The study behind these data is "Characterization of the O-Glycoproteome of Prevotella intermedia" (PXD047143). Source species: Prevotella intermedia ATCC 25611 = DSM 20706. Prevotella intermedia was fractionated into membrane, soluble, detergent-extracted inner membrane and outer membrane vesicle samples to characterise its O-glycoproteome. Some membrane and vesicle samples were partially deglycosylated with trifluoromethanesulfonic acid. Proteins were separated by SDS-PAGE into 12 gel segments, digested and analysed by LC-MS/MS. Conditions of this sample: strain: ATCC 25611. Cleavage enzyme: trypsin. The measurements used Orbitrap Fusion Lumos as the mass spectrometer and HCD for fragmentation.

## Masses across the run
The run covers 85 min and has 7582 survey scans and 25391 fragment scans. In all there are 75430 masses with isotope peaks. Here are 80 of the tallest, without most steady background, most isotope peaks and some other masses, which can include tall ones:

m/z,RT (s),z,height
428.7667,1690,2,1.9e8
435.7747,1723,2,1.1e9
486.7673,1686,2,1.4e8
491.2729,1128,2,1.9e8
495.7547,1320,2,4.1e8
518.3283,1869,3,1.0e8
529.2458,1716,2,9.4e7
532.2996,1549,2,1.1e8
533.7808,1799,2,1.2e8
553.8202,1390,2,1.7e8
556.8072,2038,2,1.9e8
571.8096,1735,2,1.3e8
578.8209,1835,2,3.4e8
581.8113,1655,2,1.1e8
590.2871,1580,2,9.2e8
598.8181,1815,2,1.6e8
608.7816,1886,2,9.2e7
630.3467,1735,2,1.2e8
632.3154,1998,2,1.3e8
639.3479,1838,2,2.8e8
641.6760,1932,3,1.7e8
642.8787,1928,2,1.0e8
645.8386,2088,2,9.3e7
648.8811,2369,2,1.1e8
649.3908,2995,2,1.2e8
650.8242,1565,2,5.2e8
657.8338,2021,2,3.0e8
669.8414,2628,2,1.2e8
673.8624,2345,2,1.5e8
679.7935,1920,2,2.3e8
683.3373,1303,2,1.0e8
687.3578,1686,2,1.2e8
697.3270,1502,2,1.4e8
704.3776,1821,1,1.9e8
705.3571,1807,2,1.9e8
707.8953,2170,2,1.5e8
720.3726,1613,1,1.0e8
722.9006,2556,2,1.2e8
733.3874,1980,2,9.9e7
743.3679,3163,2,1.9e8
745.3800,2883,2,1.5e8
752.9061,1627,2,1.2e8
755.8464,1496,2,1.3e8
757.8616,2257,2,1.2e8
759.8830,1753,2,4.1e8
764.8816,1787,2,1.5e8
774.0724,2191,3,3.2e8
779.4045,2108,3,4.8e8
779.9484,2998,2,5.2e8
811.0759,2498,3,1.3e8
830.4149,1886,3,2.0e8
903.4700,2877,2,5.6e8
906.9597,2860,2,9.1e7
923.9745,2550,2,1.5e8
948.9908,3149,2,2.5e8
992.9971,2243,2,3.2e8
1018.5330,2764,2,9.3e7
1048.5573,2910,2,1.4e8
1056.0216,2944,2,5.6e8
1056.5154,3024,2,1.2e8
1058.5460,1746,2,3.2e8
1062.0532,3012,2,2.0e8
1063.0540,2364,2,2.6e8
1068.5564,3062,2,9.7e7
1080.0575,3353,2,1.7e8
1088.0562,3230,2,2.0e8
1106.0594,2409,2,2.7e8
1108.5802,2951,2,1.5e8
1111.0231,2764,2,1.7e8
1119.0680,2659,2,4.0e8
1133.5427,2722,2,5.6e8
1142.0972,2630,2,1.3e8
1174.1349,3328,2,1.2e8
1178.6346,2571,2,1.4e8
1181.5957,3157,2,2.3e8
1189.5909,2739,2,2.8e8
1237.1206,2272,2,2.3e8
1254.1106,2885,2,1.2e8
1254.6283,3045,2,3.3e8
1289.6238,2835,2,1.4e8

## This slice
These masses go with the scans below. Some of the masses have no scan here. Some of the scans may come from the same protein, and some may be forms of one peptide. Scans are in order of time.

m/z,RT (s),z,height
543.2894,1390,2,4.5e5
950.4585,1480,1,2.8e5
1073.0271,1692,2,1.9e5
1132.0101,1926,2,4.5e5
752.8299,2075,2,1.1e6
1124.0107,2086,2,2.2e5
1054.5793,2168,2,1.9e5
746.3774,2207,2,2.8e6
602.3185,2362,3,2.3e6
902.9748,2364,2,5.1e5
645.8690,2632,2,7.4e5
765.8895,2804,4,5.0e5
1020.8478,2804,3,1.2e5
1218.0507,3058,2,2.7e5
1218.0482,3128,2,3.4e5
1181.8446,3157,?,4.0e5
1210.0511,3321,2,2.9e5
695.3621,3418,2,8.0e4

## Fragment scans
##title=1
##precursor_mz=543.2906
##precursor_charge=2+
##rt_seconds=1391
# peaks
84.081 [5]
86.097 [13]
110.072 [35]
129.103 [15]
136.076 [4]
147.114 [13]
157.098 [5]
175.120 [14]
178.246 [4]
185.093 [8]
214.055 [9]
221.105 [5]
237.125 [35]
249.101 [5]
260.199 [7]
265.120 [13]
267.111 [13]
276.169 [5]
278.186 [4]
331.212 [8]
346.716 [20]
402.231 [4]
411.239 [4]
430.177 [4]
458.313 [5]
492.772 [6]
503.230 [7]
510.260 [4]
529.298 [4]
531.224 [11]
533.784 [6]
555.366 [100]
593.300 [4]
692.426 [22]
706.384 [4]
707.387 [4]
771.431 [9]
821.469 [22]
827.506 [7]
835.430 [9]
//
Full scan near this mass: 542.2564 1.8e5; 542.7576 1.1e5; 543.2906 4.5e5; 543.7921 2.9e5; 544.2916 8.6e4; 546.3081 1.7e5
Peaks accounted for:
mz,ion
175.120,y1
458.313,y4
555.366,y5
278.186,y5²⁺
692.426,y6
346.716,y6²⁺
821.469,y7
411.239,y7²⁺
492.772,y8²⁺
265.120,b2
531.224,b4
402.231,y7-H2O²⁺
237.125,a2
503.230,a4
249.101,internal EH-H2O
267.111,internal EH
430.177,internal YEH
86.097,L/I immonium
110.072,H immonium
136.076,Y immonium
Assignment: TYEHPVALR (0.99)
Protein: GMP synthase [glutamine-hydrolyzing] (guaA, A0A2D3LLC2)

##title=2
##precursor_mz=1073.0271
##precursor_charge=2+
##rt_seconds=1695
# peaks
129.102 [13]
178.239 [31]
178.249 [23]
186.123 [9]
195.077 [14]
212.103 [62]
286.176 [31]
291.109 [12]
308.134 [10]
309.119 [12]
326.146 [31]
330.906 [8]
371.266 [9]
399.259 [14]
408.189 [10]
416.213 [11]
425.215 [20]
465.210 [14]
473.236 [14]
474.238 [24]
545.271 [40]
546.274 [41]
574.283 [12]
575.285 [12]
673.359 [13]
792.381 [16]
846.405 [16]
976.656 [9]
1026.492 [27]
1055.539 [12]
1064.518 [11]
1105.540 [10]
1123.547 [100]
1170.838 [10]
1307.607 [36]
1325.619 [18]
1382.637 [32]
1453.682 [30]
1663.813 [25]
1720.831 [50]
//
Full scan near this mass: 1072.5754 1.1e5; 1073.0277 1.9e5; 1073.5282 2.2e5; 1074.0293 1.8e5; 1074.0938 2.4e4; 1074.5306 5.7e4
Peaks accounted for:
mz,ion
792.381,y7
1026.492,y9
1123.547,y10
1325.619,y11
1382.637,y12
1453.682,y13
1663.813,y15
1720.831,y16
212.103,b2
326.146,b3
425.215,b4
1105.540,y10-H2O
1307.607,y11-H2O
195.077,b2-NH3
308.134,b3-H2O
309.119,b3-NH3
408.189,b4-NH3
465.210,b5-NH3
1064.518,prec-NH3²⁺
Assignment: NPNVGPIAGW[Oxidation]PPHTSVENSR (0.75)
Protein: N-acetyltransferase (CLI71_01465, A0A2A6EHE9), if the peptide is right

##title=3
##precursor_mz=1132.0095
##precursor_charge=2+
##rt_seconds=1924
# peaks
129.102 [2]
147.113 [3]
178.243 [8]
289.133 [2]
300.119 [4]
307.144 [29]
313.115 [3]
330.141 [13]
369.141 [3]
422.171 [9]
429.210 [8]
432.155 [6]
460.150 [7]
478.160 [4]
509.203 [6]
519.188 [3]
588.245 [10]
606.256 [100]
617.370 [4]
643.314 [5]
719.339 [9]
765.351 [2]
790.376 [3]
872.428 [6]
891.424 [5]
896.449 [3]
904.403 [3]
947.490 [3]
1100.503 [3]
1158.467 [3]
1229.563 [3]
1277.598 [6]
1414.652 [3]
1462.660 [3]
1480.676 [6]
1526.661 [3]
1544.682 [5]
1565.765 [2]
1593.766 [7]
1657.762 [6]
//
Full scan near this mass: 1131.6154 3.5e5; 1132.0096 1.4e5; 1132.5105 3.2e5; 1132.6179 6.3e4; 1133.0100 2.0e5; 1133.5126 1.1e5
Peaks accounted for:
mz,ion
147.113,y1
307.144,y2
422.171,y3
509.203,y4
606.256,y5
719.339,y6
790.376,y7
891.424,y8
1277.598,y12
1414.652,y13
330.141,b3
429.210,b4
1158.467,b10
1544.682,b14
1657.762,b15
129.102,y1-H2O
289.133,y2-H2O
588.245,y5-H2O
313.115,b3-NH3
1480.676,b14-CH4SO
1526.661,b14-H2O
1593.766,b15-CH4SO
300.119,internal PSD
460.150,internal PSDC[Carbamidomethyl]
Assignment: NSQVWM[Oxidation]SHGDTITAIPSDC[Carbamidomethyl]K (0.99)
Protein: GMP synthase [glutamine-hydrolyzing] (guaA, A0A2D3LLC2)

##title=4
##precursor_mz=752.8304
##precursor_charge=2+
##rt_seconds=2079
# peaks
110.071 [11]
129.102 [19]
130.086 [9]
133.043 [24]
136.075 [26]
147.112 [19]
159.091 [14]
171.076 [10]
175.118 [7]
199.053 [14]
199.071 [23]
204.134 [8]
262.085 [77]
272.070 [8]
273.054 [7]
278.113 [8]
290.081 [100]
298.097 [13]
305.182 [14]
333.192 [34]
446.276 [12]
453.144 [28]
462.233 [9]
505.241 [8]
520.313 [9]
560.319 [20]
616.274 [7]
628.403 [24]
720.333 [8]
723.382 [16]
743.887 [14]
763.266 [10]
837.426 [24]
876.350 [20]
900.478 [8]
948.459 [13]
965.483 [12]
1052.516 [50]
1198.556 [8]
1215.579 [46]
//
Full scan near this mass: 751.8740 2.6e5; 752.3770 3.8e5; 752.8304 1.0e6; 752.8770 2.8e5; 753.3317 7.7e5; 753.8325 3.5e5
Peaks accounted for:
mz,ion
147.112,y1
333.192,y2
446.276,y3
560.319,y4
723.382,y5
837.426,y6
965.483,y7
1052.516,y8
1215.579,y9
290.081,b2
453.144,b3
129.102,y1-H2O
130.086,y1-NH3
948.459,y7-NH3
1198.556,y9-NH3
272.070,b2-H2O
133.043,a1
262.085,a2
278.113,internal NY
505.241,internal NYNL
136.075,Y immonium
159.091,W immonium
Assignment: C[Carbamidomethyl]EYSQNYNLWK (0.99)
Protein: Uncharacterized protein (CTM59_10855, A0A2M8TIG6)

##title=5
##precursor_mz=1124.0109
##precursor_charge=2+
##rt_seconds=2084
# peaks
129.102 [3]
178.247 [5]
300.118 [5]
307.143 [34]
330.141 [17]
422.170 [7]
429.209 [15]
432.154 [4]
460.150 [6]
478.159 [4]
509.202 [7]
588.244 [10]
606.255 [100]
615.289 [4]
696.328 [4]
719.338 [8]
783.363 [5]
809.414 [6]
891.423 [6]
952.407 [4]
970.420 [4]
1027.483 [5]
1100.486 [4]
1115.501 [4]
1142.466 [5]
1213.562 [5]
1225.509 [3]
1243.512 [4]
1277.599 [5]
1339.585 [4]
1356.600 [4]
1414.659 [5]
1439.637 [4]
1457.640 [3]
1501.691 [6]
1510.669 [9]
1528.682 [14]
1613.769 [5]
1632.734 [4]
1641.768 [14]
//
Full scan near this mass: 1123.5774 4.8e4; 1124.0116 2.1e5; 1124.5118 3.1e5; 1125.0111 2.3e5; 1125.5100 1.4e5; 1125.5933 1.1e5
Relative to scan 3, the neutral mass is about 16.00 Da lighter. Shared peaks include that scan's y2, y3, y4, y5, y6, y8, y12 and y13. Shifted by that mass: scan 3's b10 to 1142.466, b14 to 1528.682, b15 to 1641.768.
Peaks accounted for:
mz,ion
307.143,y2
422.170,y3
509.202,y4
606.255,y5
719.338,y6
891.423,y8
1277.599,y12
1414.659,y13
1501.691,y14
1632.734,y15
330.141,b3
429.209,b4
615.289,b5
970.420,b8
1142.466,b10
1243.512,b11
1356.600,b12
1457.640,b13
1528.682,b14
1641.768,b15
129.102,y1-H2O
588.244,y5-H2O
952.407,b8-H2O
1225.509,b11-H2O
1439.637,b13-H2O
1510.669,b14-H2O
1613.769,a15
1115.501,prec-NH3²⁺
300.118,internal PSD
460.150,internal PSDC[Carbamidomethyl]
Assignment: NSQVWMSHGDTITAIPSDC[Carbamidomethyl]K (0.98)
Protein: GMP synthase [glutamine-hydrolyzing] (guaA, A0A2D3LLC2)

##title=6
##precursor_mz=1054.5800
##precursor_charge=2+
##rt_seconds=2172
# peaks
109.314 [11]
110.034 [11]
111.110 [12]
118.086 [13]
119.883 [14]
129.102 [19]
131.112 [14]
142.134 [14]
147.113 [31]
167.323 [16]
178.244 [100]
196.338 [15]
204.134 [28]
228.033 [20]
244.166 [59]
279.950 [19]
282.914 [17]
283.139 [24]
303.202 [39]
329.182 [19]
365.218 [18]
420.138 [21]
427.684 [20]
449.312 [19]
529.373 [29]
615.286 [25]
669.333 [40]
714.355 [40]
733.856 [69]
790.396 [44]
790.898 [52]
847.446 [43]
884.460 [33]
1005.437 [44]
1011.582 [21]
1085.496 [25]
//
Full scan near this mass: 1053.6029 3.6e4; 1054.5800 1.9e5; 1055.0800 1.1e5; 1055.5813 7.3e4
Peaks accounted for:
mz,ion
147.113,y1
204.134,y2
303.202,y3
529.373,y5
615.286,b5
714.355,b6
884.460,b8
669.333,b13²⁺
733.856,b14²⁺
790.396,b15²⁺
129.102,y1-H2O
283.139,internal PNA
790.898,b15²⁺ isotope
Assignment: KGEHYVGLGNPNAEILIVGK (0.90)
Protein: Uncharacterized protein (CTM59_10855, A0A2M8TIG6)

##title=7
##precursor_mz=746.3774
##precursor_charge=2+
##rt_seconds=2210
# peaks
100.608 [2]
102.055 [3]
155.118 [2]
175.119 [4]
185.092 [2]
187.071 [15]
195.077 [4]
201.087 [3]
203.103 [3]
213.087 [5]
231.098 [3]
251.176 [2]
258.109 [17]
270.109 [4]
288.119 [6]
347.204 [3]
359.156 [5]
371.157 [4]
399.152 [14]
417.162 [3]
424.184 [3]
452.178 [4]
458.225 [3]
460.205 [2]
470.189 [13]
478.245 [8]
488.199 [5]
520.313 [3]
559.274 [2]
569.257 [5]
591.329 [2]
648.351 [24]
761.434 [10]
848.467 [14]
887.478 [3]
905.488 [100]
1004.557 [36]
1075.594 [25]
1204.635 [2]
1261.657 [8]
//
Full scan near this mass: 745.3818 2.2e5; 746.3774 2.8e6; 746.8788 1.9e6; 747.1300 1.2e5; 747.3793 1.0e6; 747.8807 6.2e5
Peaks accounted for:
mz,ion
175.119,y1
347.204,y3
478.245,y4
591.329,y5
648.351,y6
761.434,y7
848.467,y8
905.488,y9
1004.557,y10
1075.594,y11
1204.635,y12
1261.657,y13
231.098,b2
288.119,b3
417.162,b4
488.199,b5
887.478,y9-H2O
213.087,b2-H2O
270.109,b3-H2O
399.152,b4-H2O
470.189,b5-H2O
569.257,b6-H2O
102.055,a1
203.103,a2
460.205,a5
187.071,internal GE
201.087,internal EA
258.109,internal GEA
359.156,internal TGEA
Assignment: ETGEAVGSIGIMTAR (0.99)
Protein: N-acetyltransferase (CLI71_01465, A0A2A6EHE9)

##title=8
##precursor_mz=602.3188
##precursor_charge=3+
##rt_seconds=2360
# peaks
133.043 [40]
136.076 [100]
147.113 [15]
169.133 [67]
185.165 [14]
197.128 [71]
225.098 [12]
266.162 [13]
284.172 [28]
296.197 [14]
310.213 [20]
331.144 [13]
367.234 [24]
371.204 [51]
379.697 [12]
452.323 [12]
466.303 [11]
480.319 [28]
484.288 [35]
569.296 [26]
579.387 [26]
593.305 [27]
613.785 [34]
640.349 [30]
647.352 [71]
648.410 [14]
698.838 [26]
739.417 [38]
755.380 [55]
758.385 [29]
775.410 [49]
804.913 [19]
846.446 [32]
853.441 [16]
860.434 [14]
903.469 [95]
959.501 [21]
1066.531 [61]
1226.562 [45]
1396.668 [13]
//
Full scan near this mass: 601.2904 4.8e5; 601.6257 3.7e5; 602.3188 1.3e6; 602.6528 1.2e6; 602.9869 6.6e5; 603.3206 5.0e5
Peaks accounted for:
mz,ion
147.113,y1
284.172,y2
371.204,y3
484.288,y4
647.352,y5
775.410,y6
846.446,y7
903.469,y8
1066.531,y9
1226.562,y10
613.785,y10²⁺
1396.668,y12
698.838,y12²⁺
755.380,y13²⁺
804.913,y14²⁺
853.441,y15²⁺
569.296,y15³⁺
197.128,b2
296.197,b3
466.303,b5
579.387,b6
739.417,b7
959.501,b9
266.162,y2-H2O
758.385,y6-NH3
379.697,y6-NH3²⁺
169.133,a2
225.098,internal SH
310.213,internal PVL
331.144,internal GIC[Carbamidomethyl]
367.234,internal PVLG
480.319,internal PVLGI
640.349,internal PVLGIC[Carbamidomethyl]
133.043,C(cam) immonium
136.076,Y immonium
Assignment: VPVLGIC[Carbamidomethyl]YGAQYISHK (0.99)
Protein: GMP synthase [glutamine-hydrolyzing] (guaA, A0A2D3LLC2)

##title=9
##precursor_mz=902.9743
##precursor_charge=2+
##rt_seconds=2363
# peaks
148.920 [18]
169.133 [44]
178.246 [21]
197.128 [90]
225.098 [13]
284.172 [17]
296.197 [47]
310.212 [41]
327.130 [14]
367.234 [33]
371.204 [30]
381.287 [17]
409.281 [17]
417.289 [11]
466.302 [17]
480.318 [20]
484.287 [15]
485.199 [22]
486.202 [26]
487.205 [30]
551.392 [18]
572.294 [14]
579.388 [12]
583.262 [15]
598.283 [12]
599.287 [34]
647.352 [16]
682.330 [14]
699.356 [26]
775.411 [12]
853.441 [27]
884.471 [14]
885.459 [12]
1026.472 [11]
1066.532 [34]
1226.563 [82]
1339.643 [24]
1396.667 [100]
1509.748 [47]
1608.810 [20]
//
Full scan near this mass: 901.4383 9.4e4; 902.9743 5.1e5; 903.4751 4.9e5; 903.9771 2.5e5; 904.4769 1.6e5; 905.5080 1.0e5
Same neutral mass as scan 8, at another charge and at about the same time. Shared peaks include scan 8's y3, y4, y5, y6, y9, y10, y12 and y15²⁺.
Peaks accounted for:
mz,ion
284.172,y2
371.204,y3
484.287,y4
647.352,y5
775.411,y6
1066.532,y9
1226.563,y10
1339.643,y11
1396.667,y12
1509.748,y13
1608.810,y14
853.441,y15²⁺
197.128,b2
296.197,b3
409.281,b4
466.302,b5
579.388,b6
885.459,y8-H2O
884.471,b8-H2O
169.133,a2
381.287,a4
551.392,a6
225.098,internal SH
310.212,internal PVL
367.234,internal PVLG
480.318,internal PVLGI
Assignment: VPVLGIC[Carbamidomethyl]YGAQYISHK (0.99)
Protein: GMP synthase [glutamine-hydrolyzing] (guaA, A0A2D3LLC2)

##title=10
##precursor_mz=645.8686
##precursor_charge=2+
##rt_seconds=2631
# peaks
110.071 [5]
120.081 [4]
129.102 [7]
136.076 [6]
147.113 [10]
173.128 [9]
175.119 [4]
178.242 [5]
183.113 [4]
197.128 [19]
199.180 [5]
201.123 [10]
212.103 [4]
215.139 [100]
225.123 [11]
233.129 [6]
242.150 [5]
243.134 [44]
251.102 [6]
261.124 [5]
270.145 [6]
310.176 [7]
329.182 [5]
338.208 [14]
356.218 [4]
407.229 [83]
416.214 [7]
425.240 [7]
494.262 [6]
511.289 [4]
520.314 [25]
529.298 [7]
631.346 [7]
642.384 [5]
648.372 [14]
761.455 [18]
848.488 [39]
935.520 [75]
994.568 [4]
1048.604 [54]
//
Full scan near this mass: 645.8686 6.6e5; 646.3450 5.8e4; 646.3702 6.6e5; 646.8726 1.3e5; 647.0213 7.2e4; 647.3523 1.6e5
Peaks accounted for:
mz,ion
147.113,y1
648.372,y6
761.455,y7
848.488,y8
935.520,y9
1048.604,y10
243.134,b2
356.218,b3
129.102,y1-H2O
631.346,y6-NH3
225.123,b2-H2O
338.208,b3-H2O
425.240,b4-H2O
215.139,a2
173.128,internal LS-CO
183.113,internal LS-H2O
201.123,internal LS
Assignment: IELSSITGMVIK (0.45); else IESLSITGMVIK (0.30)

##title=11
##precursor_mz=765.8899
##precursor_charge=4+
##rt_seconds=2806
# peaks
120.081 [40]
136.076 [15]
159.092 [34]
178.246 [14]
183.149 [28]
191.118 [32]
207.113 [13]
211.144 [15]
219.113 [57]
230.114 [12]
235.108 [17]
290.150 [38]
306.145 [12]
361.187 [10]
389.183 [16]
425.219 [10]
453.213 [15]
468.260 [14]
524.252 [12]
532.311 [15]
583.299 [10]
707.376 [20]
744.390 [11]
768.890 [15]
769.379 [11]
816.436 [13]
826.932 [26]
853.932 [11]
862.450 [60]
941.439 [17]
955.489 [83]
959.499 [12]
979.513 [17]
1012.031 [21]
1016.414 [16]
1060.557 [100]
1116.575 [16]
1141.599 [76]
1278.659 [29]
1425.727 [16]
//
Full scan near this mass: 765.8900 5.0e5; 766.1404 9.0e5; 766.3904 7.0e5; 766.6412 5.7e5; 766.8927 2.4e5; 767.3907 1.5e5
Peaks accounted for:
mz,ion
532.311,y5
816.436,y7
1141.599,y10
1278.659,y11
1425.727,y12
826.932,y14²⁺
862.450,y15²⁺
955.489,y16²⁺
1012.031,y17²⁺
1060.557,y18²⁺
707.376,y18³⁺
219.113,b2
290.150,b3
453.213,b4
524.252,b5
941.439,b9
768.890,y13-NH3²⁺
853.932,y15-NH3²⁺
191.118,a2
425.219,a4
183.149,internal PL-CO
207.113,internal AY-CO
211.144,internal PL
230.114,internal TQ
235.108,internal AY
306.145,internal AAY
468.260,internal PLWA
120.081,F immonium
136.076,Y immonium
159.092,W immonium
Assignment: FAAYASTTQPLWAVQFHPEVFHSLQGK (0.99)
Protein: GMP synthase [glutamine-hydrolyzing] (guaA, A0A2D3LLC2)

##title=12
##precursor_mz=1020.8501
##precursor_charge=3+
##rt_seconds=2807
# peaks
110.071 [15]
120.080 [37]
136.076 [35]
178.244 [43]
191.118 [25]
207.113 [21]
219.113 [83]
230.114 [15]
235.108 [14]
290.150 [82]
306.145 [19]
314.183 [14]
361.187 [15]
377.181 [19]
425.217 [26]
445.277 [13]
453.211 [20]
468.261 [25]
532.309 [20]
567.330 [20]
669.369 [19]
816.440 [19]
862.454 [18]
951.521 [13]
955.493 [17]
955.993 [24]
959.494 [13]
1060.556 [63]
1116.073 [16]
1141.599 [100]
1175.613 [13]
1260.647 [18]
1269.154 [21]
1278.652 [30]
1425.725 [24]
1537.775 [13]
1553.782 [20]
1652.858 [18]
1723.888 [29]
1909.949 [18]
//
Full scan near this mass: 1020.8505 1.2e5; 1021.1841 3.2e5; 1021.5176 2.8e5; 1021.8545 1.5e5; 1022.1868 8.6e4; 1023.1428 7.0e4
Same neutral mass as scan 11, in a different charge state and at about the same time. The peaks in common include scan 11's y5, y7, y10, y11, y12, y15²⁺, y16²⁺ and y18²⁺.
Peaks accounted for:
mz,ion
445.277,y4
532.309,y5
669.369,y6
816.440,y7
1141.599,y10
1278.652,y11
1425.725,y12
1553.782,y13
1652.858,y14
1723.888,y15
862.454,y15²⁺
1909.949,y16
955.493,y16²⁺
1060.556,y18²⁺
1269.154,y22²⁺
219.113,b2
290.150,b3
453.211,b4
314.183,y3-H2O
1260.647,y11-H2O
1116.073,y19-NH3²⁺
191.118,a2
425.217,a4
207.113,internal AY-CO
230.114,internal TQ
235.108,internal AY
306.145,internal AAY
377.181,internal AAYA
468.261,internal PLWA
567.330,internal PLWAV
110.071,H immonium
120.080,F immonium
136.076,Y immonium
955.993,y16²⁺ isotope
Assignment: FAAYASTTQPLWAVQFHPEVFHSLQGK (0.99)
Protein: GMP synthase [glutamine-hydrolyzing] (guaA, A0A2D3LLC2)

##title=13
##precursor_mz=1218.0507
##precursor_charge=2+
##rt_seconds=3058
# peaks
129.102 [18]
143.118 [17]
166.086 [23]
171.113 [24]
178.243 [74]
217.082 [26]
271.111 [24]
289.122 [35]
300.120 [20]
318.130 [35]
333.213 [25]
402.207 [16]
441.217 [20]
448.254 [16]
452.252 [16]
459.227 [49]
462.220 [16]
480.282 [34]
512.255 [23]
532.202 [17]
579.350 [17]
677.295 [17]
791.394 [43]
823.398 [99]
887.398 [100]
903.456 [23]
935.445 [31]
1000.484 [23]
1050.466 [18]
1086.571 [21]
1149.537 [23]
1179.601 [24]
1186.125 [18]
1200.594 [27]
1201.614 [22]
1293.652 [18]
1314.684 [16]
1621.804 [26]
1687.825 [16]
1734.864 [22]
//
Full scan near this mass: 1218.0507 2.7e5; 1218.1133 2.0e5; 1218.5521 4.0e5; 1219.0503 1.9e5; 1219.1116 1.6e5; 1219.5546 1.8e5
Peaks accounted for:
mz,ion
512.255,y4
887.398,y7
1000.484,y8
171.113,b2
129.102,y1-H2O
448.254,y4-CH4SO
823.398,y7-CH4SO
143.118,a2
Assignment: AVTSTDAMSADWAQLPYDFM[Oxidation]AK (0.60)
Protein: GMP synthase [glutamine-hydrolyzing] (guaA, A0A2D3LLC2), if the peptide is right
Probably co-isolated: GIGSINAGGSPLYVVDGSPFDGDIK (2+), giving y7 791.394, y9 935.445, y11 1149.537, y15 1621.804

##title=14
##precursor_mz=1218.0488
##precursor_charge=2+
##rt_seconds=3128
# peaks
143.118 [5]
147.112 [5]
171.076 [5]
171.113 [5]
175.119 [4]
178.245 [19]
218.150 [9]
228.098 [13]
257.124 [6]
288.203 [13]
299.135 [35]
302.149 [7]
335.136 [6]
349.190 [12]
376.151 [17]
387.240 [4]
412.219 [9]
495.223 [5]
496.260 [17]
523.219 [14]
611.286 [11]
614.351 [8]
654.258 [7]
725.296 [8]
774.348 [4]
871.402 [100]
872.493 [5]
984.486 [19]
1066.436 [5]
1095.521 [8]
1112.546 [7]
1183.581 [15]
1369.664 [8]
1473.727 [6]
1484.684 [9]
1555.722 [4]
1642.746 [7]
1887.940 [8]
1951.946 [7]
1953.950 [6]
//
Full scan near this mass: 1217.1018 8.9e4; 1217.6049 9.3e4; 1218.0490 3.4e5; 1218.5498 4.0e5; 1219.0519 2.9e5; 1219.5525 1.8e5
Peaks accounted for:
mz,ion
147.112,y1
218.150,y2
349.190,y3
496.260,y4
611.286,y5
774.348,y6
871.402,y7
984.486,y8
1112.546,y9
1183.581,y10
1369.664,y11
1484.684,y12
1555.722,y13
1642.746,y14
171.113,b2
1066.436,b11
1095.521,y9-NH3
143.118,a2
376.151,internal PYD
523.219,internal PYDF
654.258,internal PYDFM
725.296,internal PYDFMA
Assignment: AVTSTDAM[Oxidation]SADWAQLPYDFMAK (0.99)
Protein: GMP synthase [glutamine-hydrolyzing] (guaA, A0A2D3LLC2)

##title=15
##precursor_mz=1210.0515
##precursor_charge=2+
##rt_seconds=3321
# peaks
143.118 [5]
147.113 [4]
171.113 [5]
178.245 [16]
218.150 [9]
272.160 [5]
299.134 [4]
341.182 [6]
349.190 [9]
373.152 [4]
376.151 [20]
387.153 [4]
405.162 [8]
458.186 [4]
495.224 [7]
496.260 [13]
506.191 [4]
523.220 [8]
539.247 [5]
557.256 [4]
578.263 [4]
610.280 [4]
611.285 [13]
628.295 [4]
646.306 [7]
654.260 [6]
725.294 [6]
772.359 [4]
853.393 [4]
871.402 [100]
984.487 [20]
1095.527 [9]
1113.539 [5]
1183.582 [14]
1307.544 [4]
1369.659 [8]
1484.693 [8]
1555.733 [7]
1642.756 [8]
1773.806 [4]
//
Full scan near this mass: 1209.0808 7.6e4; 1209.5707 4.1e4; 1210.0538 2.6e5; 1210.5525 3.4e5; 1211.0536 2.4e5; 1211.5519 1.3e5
Against scan 14, the neutral mass is about 15.99 Da lighter. The peaks in common include scan 14's y5, y7, y8, y10, y11, y12, y13 and y14.
Peaks accounted for:
mz,ion
147.113,y1
218.150,y2
349.190,y3
496.260,y4
611.285,y5
871.402,y7
984.487,y8
1183.582,y10
1369.659,y11
1484.693,y12
1555.733,y13
1642.756,y14
1773.806,y15
171.113,b2
272.160,b3
646.306,b7
853.393,y7-H2O
1095.527,y9-NH3
341.182,b4-H2O
557.256,b6-H2O
628.295,b7-H2O
143.118,a2
373.152,internal ADW
376.151,internal PYD
405.162,internal TSTD
523.220,internal PYDF
654.260,internal PYDFM
725.294,internal PYDFMA
Assignment: AVTSTDAMSADWAQLPYDFMAK (0.99)
Protein: GMP synthase [glutamine-hydrolyzing] (guaA, A0A2D3LLC2)

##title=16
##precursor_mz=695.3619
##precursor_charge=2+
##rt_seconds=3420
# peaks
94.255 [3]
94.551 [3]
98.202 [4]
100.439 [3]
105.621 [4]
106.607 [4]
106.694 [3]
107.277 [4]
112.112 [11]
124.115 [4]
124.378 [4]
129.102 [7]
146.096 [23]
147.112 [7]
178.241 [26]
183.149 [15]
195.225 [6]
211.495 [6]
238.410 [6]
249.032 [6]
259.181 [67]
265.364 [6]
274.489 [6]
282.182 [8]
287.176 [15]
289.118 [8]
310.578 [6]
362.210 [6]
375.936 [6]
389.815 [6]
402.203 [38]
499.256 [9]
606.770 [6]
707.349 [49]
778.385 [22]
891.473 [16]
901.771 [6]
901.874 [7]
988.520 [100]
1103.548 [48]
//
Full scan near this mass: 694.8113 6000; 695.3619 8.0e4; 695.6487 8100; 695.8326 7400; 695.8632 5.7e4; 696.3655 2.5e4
Peaks accounted for:
mz,ion
707.349,y6
778.385,y7
891.473,y8
988.520,y9
1103.548,y10
287.176,b2
402.203,b3
499.256,b4
112.112,a1
259.181,a2
282.182,internal PLA
Assignment: [Delta:H(2)C(2)]-IFDPLAPYSGQR (0.40)
Protein: Uncharacterized protein (CTM59_10855, A0A2M8TIG6), if the peptide is right

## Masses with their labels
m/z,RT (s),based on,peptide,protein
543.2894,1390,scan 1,TYEHPVALR,guaA
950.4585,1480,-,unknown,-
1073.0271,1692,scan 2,NPNVGPIAGW[Oxidation]PPHTSVENSR (uncertain),"N-acetyltransferase (A0A2A6EHE9), if the peptide is right"
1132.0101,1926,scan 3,NSQVWM[Oxidation]SHGDTITAIPSDC[Carbamidomethyl]K,guaA
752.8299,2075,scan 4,C[Carbamidomethyl]EYSQNYNLWK,Uncharacterized protein (A0A2M8TIG6)
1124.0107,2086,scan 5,NSQVWMSHGDTITAIPSDC[Carbamidomethyl]K,guaA
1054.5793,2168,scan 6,KGEHYVGLGNPNAEILIVGK,Uncharacterized protein (A0A2M8TIG6)
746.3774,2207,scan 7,ETGEAVGSIGIMTAR,N-acetyltransferase (A0A2A6EHE9)
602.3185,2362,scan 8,VPVLGIC[Carbamidomethyl]YGAQYISHK,guaA
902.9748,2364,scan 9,VPVLGIC[Carbamidomethyl]YGAQYISHK,guaA
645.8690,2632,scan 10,IELSSITGMVIK (only a guess),-
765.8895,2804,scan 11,FAAYASTTQPLWAVQFHPEVFHSLQGK,guaA
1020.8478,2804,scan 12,FAAYASTTQPLWAVQFHPEVFHSLQGK,guaA
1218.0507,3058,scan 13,AVTSTDAMSADWAQLPYDFM[Oxidation]AK (uncertain),"guaA, if the peptide is right"
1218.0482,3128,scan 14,AVTSTDAM[Oxidation]SADWAQLPYDFMAK,guaA
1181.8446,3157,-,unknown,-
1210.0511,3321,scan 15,AVTSTDAMSADWAQLPYDFMAK,guaA
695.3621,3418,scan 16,[Delta:H(2)C(2)]-IFDPLAPYSGQR (only a guess),"Uncharacterized protein (A0A2M8TIG6), if the peptide is right"

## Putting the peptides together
- Scans 1, 3, 5, 8, 9, 11, 12, 14 and 15: 5 peptides of GMP synthase [glutamine-hydrolyzing] (guaA, A0A2D3LLC2). These scans cover residues 72-87, 121-140, 150-176 and 453-483 of its 513 residues. Scan 13 may belong here too.
- Scans 4 and 6: 2 peptides of Uncharacterized protein (CTM59_10855, A0A2M8TIG6). These scans cover residues 18-37 and 50-60 of its 252 residues. Scan 16 may belong here too.